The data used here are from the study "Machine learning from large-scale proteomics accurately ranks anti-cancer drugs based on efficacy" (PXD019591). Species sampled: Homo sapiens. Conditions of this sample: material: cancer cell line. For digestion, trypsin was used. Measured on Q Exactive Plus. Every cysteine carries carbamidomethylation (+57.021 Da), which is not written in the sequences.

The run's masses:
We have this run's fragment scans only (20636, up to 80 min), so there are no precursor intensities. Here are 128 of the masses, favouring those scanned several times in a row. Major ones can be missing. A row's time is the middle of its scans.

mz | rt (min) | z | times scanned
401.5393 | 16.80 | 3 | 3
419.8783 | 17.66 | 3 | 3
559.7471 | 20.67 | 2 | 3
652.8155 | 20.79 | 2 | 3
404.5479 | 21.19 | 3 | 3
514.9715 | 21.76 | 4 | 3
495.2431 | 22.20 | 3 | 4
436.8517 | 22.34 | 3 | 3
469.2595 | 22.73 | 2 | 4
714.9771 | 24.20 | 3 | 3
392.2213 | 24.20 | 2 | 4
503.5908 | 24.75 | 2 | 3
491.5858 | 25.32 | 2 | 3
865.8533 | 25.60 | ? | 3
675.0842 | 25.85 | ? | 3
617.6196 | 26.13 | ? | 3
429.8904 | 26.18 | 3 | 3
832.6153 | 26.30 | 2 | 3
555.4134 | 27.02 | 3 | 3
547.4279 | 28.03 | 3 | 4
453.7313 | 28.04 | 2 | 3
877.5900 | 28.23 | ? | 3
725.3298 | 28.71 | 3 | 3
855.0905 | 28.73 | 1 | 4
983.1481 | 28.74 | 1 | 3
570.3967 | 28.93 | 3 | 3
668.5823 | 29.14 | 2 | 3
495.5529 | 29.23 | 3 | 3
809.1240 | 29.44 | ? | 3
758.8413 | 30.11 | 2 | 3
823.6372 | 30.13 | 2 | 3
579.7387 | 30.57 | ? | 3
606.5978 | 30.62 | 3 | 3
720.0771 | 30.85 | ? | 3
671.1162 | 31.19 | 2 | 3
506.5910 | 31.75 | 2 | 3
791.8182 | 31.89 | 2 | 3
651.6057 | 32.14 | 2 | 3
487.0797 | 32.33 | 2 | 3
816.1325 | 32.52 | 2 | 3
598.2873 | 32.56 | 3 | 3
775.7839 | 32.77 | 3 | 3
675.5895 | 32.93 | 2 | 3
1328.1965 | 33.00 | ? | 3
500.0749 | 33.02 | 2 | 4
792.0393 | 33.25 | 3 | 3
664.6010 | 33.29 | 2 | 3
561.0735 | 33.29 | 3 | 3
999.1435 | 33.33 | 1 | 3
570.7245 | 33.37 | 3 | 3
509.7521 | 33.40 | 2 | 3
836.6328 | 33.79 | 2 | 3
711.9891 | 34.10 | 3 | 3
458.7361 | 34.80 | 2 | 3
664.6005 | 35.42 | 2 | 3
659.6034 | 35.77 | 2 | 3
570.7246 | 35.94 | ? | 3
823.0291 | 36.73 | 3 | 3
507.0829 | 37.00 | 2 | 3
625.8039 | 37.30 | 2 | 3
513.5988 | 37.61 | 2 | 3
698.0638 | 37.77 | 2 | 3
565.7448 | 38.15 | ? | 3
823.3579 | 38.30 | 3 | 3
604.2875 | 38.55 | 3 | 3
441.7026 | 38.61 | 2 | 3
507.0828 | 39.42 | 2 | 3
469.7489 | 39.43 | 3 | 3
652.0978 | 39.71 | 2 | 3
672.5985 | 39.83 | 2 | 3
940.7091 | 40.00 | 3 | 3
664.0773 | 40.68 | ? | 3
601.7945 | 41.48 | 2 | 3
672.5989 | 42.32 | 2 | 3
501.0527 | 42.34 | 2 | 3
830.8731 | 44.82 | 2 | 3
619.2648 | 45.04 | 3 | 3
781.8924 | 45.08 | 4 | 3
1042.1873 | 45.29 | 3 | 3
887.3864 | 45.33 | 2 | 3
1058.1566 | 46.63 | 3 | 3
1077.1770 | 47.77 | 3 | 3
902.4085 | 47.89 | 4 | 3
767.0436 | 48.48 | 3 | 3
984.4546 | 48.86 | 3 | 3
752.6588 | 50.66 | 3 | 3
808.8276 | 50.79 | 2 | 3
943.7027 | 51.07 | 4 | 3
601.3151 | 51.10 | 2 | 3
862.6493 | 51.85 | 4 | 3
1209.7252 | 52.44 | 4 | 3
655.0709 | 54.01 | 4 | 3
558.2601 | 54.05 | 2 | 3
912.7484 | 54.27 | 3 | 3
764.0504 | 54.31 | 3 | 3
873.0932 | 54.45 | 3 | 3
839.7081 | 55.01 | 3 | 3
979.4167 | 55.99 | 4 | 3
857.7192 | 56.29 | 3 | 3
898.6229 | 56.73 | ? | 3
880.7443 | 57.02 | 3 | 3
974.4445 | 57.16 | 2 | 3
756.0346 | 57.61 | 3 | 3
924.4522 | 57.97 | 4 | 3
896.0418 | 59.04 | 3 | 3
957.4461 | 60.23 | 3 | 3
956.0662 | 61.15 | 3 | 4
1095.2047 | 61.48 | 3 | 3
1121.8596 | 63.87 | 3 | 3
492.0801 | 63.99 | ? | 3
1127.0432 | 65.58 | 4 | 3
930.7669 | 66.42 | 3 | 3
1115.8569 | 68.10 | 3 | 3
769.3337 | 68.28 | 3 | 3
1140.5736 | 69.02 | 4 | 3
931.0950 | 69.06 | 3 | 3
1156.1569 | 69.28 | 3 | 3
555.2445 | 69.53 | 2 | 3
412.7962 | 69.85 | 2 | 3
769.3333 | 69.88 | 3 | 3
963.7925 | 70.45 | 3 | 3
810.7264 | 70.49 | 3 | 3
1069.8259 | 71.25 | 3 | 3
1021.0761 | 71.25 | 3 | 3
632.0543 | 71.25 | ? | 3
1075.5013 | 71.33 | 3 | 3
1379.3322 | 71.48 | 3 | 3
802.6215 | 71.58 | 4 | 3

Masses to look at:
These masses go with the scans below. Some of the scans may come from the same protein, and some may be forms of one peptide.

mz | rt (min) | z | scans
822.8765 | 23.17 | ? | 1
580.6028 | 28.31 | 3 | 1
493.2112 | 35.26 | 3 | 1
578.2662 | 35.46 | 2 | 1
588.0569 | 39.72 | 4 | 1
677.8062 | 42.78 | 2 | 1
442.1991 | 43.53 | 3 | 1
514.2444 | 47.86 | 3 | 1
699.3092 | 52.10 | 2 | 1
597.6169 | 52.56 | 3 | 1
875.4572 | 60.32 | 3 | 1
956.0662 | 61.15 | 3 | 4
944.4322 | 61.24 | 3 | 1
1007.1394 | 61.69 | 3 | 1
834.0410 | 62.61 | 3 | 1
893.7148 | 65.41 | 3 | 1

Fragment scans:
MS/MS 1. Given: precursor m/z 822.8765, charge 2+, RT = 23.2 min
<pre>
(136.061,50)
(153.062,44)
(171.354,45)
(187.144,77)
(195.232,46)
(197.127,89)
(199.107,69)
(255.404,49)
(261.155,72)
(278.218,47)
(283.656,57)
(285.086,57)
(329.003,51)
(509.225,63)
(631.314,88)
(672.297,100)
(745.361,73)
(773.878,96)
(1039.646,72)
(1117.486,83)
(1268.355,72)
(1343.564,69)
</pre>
Marked peaks:
187.144: a2+
197.127: b2-H2O+
261.155: y2+
631.314: y5+
672.297: y11++
745.361: y6+
1117.486: y9+
1343.564: y11+
Proposed peptides:
1. ITSPEENENNQQNK	90%
Protein: Doublecortin domain-containing protein 2 (DCDC2, Q9UHG0)

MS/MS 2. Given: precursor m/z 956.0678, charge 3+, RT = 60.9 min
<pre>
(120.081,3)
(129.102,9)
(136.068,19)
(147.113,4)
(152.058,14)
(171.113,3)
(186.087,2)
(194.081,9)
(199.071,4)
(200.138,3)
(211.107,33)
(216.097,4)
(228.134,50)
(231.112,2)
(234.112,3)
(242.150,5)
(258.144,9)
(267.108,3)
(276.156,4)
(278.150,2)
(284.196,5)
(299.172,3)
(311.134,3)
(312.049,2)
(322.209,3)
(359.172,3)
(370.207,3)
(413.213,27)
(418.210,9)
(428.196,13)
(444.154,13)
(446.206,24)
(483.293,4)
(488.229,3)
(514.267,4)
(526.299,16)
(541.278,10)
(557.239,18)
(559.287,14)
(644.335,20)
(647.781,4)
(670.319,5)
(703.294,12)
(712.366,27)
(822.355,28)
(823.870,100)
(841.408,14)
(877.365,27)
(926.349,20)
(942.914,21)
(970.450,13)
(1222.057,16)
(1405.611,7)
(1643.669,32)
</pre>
Marked peaks:
129.102: y1-H2O+
147.113: y1+
200.138: a2+
211.107: b2-NH3+
228.134: b2+
258.144: y2-H2O+
276.156: y2+
284.196: int. GLI
299.172: int. LQG
413.213: y3+
526.299: y4+
712.366: y6+
841.408: y7+
970.450: y8+
Proposed peptides:
1. VQSGMGLILQGY[+79.9663]ES[+79.9663]GSEEEGEIHEK	25%
2. VQSGMGLILQGYES[+79.9663]GS[+79.9663]EEEGEIHEK	20%
3. VQS[+79.9663]GMGLILQGYES[+79.9663]GSEEEGEIHEK	15%
4. VQSGMGLILQGY[+79.9663]ESGS[+79.9663]EEEGEIHEK	15%
5. something else	25%
Protein: Serine/threonine-protein kinase PRP4 homolog (PRP4K, Q13523), if the peptide is right

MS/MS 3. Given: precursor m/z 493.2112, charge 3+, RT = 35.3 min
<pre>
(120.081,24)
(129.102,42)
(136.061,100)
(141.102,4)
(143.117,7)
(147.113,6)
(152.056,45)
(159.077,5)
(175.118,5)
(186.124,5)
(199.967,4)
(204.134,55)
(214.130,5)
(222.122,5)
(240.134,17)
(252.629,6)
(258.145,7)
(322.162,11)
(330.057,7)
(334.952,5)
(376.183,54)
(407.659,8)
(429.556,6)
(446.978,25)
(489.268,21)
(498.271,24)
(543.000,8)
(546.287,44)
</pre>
Marked peaks:
120.081: imm F
129.102: y1-H2O+
147.113: y1+
159.077: int. TG
186.124: y2-H2O+
204.134: y2+
240.134: b2-H2O+
258.145: b2+
376.183: y4+
489.268: y5+
546.287: y6+
Proposed peptides:
1. EKGSFS[+79.9663]DTGLGDGK	55%
2. EKGS[+79.9663]FSDTGLGDGK	35%
3. something else	10%
Protein: Thyroid hormone receptor-associated protein 3 (THRAP3, Q9Y2W1)

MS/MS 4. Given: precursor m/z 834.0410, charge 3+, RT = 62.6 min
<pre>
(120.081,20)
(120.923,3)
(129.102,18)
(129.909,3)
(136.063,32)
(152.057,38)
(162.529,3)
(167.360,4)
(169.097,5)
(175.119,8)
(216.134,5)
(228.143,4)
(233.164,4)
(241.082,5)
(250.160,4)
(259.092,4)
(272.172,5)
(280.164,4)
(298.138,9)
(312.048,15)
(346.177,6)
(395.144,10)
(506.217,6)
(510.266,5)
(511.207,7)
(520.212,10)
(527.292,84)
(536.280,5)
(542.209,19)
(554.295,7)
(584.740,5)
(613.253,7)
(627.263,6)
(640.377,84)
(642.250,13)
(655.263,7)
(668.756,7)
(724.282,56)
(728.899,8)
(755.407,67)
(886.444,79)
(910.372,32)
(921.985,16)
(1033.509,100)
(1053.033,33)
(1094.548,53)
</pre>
Marked peaks:
120.081: imm F
169.097: int. PA
175.119: y1+
228.143: b2+
241.082: int. EE-H2O
259.092: int. EE
272.172: y2+
298.138: int. PAE
395.144: b3+
510.266: y5-NH3+
511.207: b9-H2O++
520.212: b9++
527.292: y5+
542.209: int. PAEED
584.740: b10++
627.263: a5+
640.377: y6+
642.250: b11++
655.263: b5+
668.756: b12-H2O++
724.282: b6-H2O+
755.407: y7+
886.444: y8+
910.372: b8+
1033.509: y9+
Proposed peptides:
1. ARS[+79.9663]PYSPAEEDALFMDLPTGPR	85%
2. ARSPY[+79.9663]SPAEEDALFMDLPTGPR	10%
Protein: Pleckstrin homology domain-containing family A member 7 (PLEKHA7, Q6IQ23)

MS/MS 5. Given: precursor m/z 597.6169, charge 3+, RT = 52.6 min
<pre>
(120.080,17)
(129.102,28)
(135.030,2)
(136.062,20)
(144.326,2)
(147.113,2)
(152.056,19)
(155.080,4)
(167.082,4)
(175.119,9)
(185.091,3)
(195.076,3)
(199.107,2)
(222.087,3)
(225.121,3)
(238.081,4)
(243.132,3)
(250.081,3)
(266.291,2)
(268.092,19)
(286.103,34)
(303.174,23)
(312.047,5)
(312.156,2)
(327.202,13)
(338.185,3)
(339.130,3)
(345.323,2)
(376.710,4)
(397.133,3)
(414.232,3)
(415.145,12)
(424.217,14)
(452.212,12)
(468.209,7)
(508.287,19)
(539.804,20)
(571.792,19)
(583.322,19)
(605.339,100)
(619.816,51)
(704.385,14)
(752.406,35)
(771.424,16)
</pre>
Marked peaks:
120.080: imm F
155.080: int. PG
167.082: int. SP-H2O
175.119: y1+
185.091: int. SP
199.107: int. PT
225.121: int. EI-H2O
243.132: int. EI
286.103: b3-H3PO4+
303.174: y5++
327.202: int. PTK
338.185: y2+
376.710: y6++
414.232: int. SPTK
415.145: b4-H3PO4+
508.287: y4+
539.804: y9++
583.322: y10++
605.339: y5+
704.385: y12++
752.406: y6+
Proposed peptides:
1. S[+79.9663]SEEISPTKFPGLYR	60%
2. SS[+79.9663]EEISPTKFPGLYR	40%
Protein: RalA-binding protein 1 (RALBP1, Q15311)

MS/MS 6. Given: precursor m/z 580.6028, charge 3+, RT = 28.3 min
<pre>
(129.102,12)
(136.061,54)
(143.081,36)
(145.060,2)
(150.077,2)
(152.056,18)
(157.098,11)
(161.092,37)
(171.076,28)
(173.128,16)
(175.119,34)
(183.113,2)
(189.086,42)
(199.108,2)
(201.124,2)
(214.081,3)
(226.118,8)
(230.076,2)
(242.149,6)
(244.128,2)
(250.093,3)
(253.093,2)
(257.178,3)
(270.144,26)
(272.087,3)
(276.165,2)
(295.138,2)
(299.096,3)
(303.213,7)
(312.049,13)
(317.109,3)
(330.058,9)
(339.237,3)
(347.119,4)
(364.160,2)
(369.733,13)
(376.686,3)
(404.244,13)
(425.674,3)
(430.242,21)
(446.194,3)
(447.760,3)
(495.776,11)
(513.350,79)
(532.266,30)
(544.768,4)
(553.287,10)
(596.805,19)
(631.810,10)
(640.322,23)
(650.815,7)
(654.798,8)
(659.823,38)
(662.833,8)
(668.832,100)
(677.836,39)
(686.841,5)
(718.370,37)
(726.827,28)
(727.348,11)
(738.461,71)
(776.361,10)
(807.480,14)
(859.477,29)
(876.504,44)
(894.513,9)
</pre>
Marked peaks:
129.102: int. VG-CO
145.060: int. GS
157.098: int. VG
161.092: a2+
171.076: b2-H2O+
173.128: int. TV-CO
175.119: y1+
183.113: int. TV-H2O
189.086: b2+
201.124: int. TV
226.118: int. PQ
230.076: int. DN
244.128: int. VGS
257.178: y4++
270.144: b3-H2O+
299.096: int. SDN-H2O
303.213: y2+
317.109: int. SDN
339.237: int. PLK
347.119: int. GSSD
369.733: y6++
404.244: y7-H3PO4++
447.760: y8-H3PO4++
513.350: y4+
544.768: y9-H2O++
654.798: y11++
677.836: y13-H3PO4++
726.827: y13++
738.461: y6+
776.361: y14++
807.480: y7-H3PO4+
894.513: y8-H3PO4+
Proposed peptides:
1. STVGSSDNSS[+79.9663]PQPLKR	99%
Protein: Doublecortin domain-containing protein 2 (DCDC2, Q9UHG0)

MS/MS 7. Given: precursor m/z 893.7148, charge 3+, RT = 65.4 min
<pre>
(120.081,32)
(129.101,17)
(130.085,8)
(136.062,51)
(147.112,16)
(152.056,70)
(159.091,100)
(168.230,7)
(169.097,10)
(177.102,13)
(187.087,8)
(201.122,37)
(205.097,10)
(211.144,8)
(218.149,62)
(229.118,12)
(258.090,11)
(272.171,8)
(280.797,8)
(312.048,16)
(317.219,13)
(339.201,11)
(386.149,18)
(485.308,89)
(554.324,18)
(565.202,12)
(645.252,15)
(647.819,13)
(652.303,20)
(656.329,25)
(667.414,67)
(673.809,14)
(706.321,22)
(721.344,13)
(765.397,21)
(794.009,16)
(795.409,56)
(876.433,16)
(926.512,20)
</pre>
Marked peaks:
120.081: imm F
129.101: y1-H2O+
130.085: y1-NH3+
147.112: y1+
159.091: imm W
169.097: int. PA
177.102: a2+
187.087: b2-H2O+
201.122: y2-NH3+
205.097: b2+
218.149: y2+
229.118: int. DI
258.090: int. PC
317.219: y3+
339.201: int. PAVA
386.149: int. PCQ
485.308: y5+
554.324: y6-H3PO4+
645.252: int. PCQMQ
652.303: y6+
656.329: y12-H3PO4++
667.414: y7-H3PO4+
706.321: b6+
765.397: y7+
876.433: y8-NH3+
926.512: y9-H3PO4+
Proposed peptides:
1. GFWSDICSTDTPCQMQLS[+79.9663]PAVAK	90%
Protein: Transcription regulator protein BACH1 (BACH1, O14867)

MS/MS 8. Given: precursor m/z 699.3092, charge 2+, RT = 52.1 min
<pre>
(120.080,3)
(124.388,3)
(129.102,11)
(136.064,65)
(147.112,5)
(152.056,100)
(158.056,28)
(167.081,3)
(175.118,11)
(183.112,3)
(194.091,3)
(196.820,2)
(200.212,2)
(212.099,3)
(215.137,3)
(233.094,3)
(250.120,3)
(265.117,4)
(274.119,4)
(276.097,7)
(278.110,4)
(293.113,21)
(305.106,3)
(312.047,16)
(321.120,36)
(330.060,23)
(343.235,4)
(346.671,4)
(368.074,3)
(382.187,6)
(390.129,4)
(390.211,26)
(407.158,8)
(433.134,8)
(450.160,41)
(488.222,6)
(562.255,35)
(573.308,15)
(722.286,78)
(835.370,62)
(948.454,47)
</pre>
Marked peaks:
158.056: b1+
175.118: y1+
265.117: int. YE-CO
274.119: int. LC
293.113: int. YE
321.120: b2+
390.211: y3+
433.134: b3-NH3+
450.160: b3+
562.255: y5+
722.286: y6+
835.370: y7+
948.454: y8+
Proposed peptides:
1. [+43.0058]-NYELLCGDNTR	90%
Protein: Serotransferrin (TF, Q29443, Bos taurus), a common contaminant

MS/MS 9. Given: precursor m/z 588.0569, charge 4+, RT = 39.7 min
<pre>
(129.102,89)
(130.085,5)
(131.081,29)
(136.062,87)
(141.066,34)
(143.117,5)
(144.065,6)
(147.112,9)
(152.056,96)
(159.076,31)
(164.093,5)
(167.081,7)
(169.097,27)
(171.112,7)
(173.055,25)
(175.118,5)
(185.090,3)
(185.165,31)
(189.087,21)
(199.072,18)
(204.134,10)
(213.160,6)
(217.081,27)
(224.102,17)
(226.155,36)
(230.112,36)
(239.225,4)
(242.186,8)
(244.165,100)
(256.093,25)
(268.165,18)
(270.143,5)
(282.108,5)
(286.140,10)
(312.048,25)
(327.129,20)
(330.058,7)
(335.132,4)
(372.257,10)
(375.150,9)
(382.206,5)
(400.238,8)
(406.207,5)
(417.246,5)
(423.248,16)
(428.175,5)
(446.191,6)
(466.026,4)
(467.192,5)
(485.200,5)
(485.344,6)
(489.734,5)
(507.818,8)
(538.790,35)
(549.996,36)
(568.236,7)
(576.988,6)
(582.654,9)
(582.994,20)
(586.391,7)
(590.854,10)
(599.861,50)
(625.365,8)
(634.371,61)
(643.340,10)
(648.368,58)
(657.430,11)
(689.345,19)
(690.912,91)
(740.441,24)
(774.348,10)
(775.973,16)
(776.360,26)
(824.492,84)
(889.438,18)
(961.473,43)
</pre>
Marked peaks:
129.102: y1-H2O+
130.085: y1-NH3+
131.081: a2+
141.066: b2-H2O+
147.112: y1+
159.076: b2+
226.155: y2-H2O+
244.165: y2+
256.093: b3-H2O+
268.165: int. PAV
270.143: int. TPA
372.257: y3+
375.150: b4+
400.238: y11+++
485.200: b5-H2O+
485.344: y4+
507.818: y9++
582.654: y16+++
586.391: y5+
590.854: y11-H2O++
599.861: y11++
634.371: y12-H3PO4++
657.430: y6+
690.912: y13-H3PO4++
740.441: y14-H3PO4++
774.348: b15-NH3++
824.492: y16-H3PO4++
Proposed peptides:
1. GTDTQTPAVLS[+79.9663]PSKTQATLKPK	95%
Protein: 28S rRNA (cytosine(4447)-C(5))-methyltransferase (NOP2, P46087)

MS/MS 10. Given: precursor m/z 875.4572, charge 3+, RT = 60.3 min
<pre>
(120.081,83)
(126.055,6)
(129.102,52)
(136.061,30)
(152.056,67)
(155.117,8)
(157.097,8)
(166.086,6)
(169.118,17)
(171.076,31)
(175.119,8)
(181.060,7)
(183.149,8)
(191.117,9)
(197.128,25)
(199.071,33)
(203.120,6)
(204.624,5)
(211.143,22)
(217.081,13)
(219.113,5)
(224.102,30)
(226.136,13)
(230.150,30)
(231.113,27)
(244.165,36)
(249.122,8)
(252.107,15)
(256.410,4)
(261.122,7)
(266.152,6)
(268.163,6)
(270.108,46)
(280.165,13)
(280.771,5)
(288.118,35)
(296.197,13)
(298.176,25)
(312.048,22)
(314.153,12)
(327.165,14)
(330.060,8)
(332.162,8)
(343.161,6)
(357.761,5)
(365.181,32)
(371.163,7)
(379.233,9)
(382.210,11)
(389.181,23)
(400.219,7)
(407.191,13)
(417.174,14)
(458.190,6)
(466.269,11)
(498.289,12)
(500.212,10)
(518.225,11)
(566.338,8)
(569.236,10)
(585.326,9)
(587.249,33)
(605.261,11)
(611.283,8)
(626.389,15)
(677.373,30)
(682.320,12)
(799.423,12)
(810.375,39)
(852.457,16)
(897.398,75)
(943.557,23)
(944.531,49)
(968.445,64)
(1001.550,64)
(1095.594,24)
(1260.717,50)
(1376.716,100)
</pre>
Marked peaks:
120.081: imm F
129.102: y1-H2O+
157.097: y3-H3PO4++
183.149: int. PI-CO
191.117: int. AF-CO
197.128: int. PV
199.071: b2-H2O+
211.143: int. PI
217.081: b2+
219.113: int. AF
230.150: int. TK
231.113: int. FT-H2O
244.165: y2+
249.122: int. FT
270.108: b3-H2O+
280.165: int. SPI-H2O
288.118: b3+
296.197: int. PVV
298.176: int. SPI
400.219: y4-H3PO4+
407.191: int. SAFT
417.174: b4-H2O+
498.289: int. PISVT
518.225: b5-H2O+
605.261: b6-H2O+
611.283: y5+
626.389: int. PISVTK
682.320: y6+
799.423: y9-H3PO4+
810.375: y8+
897.398: y9+
968.445: y10+
1001.550: y20++
1095.594: y22++
1376.716: y14+
Proposed peptides:
1. ESAFTSPISVTKPVVLASGAALSS[+79.9663]PK	85%
2. ESAFTSPISVTKPVVLASGAALS[+79.9663]SPK	10%
Protein: Vasculin-like protein 1 (GPBP1L1, Q9HC44)

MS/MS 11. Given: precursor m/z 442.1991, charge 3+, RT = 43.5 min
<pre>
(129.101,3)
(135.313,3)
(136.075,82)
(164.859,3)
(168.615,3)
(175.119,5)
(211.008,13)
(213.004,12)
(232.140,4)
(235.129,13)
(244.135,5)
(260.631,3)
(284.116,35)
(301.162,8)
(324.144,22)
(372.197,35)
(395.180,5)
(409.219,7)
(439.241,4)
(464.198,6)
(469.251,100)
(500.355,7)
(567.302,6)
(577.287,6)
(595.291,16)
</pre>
Marked peaks:
136.075: imm Y
175.119: y1+
232.140: y2+
235.129: y5-H3PO4++
284.116: y5++
301.162: y3-H3PO4+
324.144: b2+
372.197: y4-H3PO4+
395.180: b3+
409.219: int. HASL
464.198: b4-H2O+
469.251: y5-H3PO4+
567.302: a5+
577.287: b5-H2O+
595.291: b5+
Proposed peptides:
1. WHASLYPAS[+79.9663]GR	99%
Protein: Eukaryotic translation initiation factor 4E transporter (EIF4ENIF1, Q9NRA8)

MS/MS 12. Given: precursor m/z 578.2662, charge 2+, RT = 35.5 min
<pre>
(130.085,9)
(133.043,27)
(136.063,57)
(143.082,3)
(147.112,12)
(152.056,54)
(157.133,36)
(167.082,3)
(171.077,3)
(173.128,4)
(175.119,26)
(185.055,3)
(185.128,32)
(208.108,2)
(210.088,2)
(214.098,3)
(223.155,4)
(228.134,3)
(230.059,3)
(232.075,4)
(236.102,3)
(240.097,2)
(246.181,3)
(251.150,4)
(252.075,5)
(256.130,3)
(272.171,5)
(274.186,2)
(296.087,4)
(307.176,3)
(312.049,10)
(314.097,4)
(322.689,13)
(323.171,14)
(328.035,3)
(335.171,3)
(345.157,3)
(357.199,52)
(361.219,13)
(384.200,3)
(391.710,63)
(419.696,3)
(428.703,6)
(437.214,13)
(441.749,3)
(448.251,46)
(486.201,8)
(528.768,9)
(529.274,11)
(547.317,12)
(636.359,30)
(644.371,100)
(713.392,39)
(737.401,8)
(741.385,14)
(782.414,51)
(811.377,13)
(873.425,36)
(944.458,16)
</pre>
Marked peaks:
133.043: imm C(cam)
157.133: a2+
175.119: y1+
185.128: b2+
232.075: int. AC
274.186: y2+
322.689: y6++
328.035: int. CS[+79.9663]
345.157: b3+
357.199: y7-H3PO4++
361.219: y3+
437.214: y8-H3PO4++
448.251: y4+
486.201: y8++
529.274: parent-H3PO4++
547.317: y5+
644.371: y6+
713.392: y7-H3PO4+
811.377: y7+
873.425: y8-H3PO4+
944.458: y9-H3PO4+
Proposed peptides:
1. IACS[+79.9663]PVSSVR	99%
Protein: Deoxynucleotidyltransferase terminal-interacting protein 2 (DNTTIP2, Q5QJE6)

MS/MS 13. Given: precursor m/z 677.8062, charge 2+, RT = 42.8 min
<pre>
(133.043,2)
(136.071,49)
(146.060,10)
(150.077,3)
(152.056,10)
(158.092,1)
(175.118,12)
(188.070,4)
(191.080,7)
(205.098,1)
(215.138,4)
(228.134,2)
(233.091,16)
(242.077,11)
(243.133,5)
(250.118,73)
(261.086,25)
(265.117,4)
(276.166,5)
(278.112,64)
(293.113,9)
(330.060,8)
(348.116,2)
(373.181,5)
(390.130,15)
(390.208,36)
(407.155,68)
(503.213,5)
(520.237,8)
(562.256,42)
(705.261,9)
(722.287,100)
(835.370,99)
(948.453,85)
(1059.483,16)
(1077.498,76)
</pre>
Compared with scan 8, the neutral mass is about 43.01 Da lighter. Recurring here: that scan's y1+, y3+, y5+, y6+, y7+ and y8+. Moved by the same mass: scan 8's b2+ to 278.112, b3+ to 407.155.
Marked peaks:
133.043: imm C(cam)
158.092: y1-NH3+
175.118: y1+
215.138: int. EL-CO
243.133: int. EL
250.118: a2+
261.086: b2-NH3+
265.117: int. YE-CO
276.166: y2+
278.112: b2+
293.113: int. YE
373.181: y3-NH3+
390.130: b3-NH3+
390.208: y3+
407.155: b3+
503.213: b4-NH3+
520.237: b4+
562.256: y5+
705.261: y6-NH3+
722.287: y6+
835.370: y7+
948.453: y8+
1059.483: y9-H2O+
1077.498: y9+
Proposed peptides:
1. NYELLCGDNTR	99%
Protein: Serotransferrin (TF, Q29443, Bos taurus), a common contaminant

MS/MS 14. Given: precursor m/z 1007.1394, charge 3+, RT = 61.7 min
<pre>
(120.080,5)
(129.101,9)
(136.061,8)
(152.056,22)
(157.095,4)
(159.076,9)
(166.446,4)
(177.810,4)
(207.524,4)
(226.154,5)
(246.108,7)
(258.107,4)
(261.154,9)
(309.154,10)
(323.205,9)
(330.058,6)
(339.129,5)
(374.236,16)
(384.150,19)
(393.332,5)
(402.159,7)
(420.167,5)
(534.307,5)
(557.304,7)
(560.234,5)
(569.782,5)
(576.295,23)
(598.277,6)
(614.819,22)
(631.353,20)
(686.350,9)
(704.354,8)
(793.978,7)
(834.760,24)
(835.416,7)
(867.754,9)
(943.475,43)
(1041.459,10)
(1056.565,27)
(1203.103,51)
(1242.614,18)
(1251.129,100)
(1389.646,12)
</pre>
Marked peaks:
129.101: y1-H2O+
159.076: b2+
246.108: b3+
261.154: y2+
309.154: int. PPGG
323.205: int. PPK
374.236: y3+
402.159: b5-H2O+
420.167: b5+
576.295: y5+
598.277: int. PGSQLD
686.350: y6-H2O+
704.354: y6+
943.475: y9-H3PO4+
1041.459: y9+
1056.565: y10-H3PO4+
1203.103: y24-H3PO4++
1389.646: y13-H3PO4+
Proposed peptides:
1. TGSSSPPGGPPKPGSQLDSMLGS[+79.9663]LQSDLNK	90%
Protein: Paxillin (PXN, P49023)

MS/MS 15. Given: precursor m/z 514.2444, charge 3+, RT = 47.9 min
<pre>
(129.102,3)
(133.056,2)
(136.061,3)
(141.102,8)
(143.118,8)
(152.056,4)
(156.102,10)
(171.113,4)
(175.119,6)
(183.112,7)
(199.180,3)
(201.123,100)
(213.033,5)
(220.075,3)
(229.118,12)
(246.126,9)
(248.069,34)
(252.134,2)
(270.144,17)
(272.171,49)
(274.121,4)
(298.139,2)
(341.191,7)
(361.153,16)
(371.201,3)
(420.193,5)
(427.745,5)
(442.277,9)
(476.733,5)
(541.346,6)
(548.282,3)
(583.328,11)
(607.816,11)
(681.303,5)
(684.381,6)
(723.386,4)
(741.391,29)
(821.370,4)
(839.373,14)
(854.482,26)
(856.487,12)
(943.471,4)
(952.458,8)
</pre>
Marked peaks:
143.118: int. LG-CO
171.113: int. LG
175.119: y1+
201.123: a2+
220.075: int. SC-CO
229.118: b2+
246.126: int. CI-CO
248.069: int. SC
272.171: y2+
274.121: int. CI
298.139: b3-H2O+
341.191: y3-H3PO4+
361.153: int. ISC
371.201: y8-H3PO4++
420.193: y8++
427.745: y9-H3PO4++
476.733: y9++
583.328: y6-H3PO4+
607.816: y12-H3PO4++
681.303: y6+
684.381: y7-H3PO4+
741.391: y8-H3PO4+
821.370: y8-H2O+
839.373: y8+
854.482: y9-H3PO4+
952.458: y9+
Proposed peptides:
1. DISCILGTGGKS[+79.9663]PR	99%
Protein: Nuclear pore complex protein Nup107 (NUP107, P57740)

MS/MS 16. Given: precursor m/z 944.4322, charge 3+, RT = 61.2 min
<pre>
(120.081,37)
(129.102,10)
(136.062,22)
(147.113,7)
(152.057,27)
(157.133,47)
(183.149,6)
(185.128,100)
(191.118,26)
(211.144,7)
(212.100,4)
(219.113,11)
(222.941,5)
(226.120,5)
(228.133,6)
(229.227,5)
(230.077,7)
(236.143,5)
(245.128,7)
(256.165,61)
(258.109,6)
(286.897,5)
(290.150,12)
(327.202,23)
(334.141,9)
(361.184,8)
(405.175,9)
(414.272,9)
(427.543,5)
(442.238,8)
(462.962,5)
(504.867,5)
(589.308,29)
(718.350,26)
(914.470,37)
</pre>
Marked peaks:
120.081: imm F
129.102: y1-H2O+
147.113: y1+
157.133: a2+
185.128: b2+
191.118: int. AF-CO
219.113: int. AF
256.165: b3+
258.109: int. ADA
290.150: int. AAF
334.141: int. FAD
361.184: int. AAFA
405.175: int. AFAD
442.238: y4+
718.350: y6+
914.470: y8+
Proposed peptides:
1. LAAFADALEFADEEKES[+79.9663]PVEFTGHK	90%
Protein: Polynucleotide 5'-hydroxyl-kinase NOL9 (NOL9, Q5SY16)

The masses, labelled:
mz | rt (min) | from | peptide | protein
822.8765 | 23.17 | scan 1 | ITSPEENENNQQNK | DCDC2
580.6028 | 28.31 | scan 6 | STVGSSDNSS[+79.9663]PQPLKR | DCDC2
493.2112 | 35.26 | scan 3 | EKGSFS[+79.9663]DTGLGDGK (site uncertain) | THRAP3
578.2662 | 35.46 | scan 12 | IACS[+79.9663]PVSSVR | DNTTIP2
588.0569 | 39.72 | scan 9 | GTDTQTPAVLS[+79.9663]PSKTQATLKPK | NOP2
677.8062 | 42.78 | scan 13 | NYELLCGDNTR | TF of Bos taurus, a contaminant
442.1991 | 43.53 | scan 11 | WHASLYPAS[+79.9663]GR | EIF4ENIF1
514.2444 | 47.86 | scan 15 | DISCILGTGGKS[+79.9663]PR | NUP107
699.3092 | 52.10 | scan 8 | [+43.0058]-NYELLCGDNTR | TF of Bos taurus, a contaminant
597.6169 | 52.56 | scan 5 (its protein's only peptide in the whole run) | S[+79.9663]SEEISPTKFPGLYR (site uncertain) | RALBP1 (rests on one peptide)
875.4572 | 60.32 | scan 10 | ESAFTSPISVTKPVVLASGAALSS[+79.9663]PK (site uncertain) | GPBP1L1
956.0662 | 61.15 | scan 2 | VQSGMGLILQGY[+79.9663]ES[+79.9663]GSEEEGEIHEK (only a guess) | PRP4K, if the peptide is right
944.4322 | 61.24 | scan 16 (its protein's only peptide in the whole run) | LAAFADALEFADEEKES[+79.9663]PVEFTGHK | NOL9 (rests on one peptide)
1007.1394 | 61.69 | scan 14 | TGSSSPPGGPPKPGSQLDSMLGS[+79.9663]LQSDLNK | PXN
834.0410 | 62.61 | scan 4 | ARS[+79.9663]PYSPAEEDALFMDLPTGPR (site uncertain) | PLEKHA7
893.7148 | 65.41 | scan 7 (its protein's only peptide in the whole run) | GFWSDICSTDTPCQMQLS[+79.9663]PAVAK | BACH1 (rests on one peptide)

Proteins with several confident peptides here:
- Scans 1 and 6: 2 peptides of Doublecortin domain-containing protein 2 (DCDC2, Q9UHG0). These scans cover residues 261-276 and 457-470 of its 476 residues.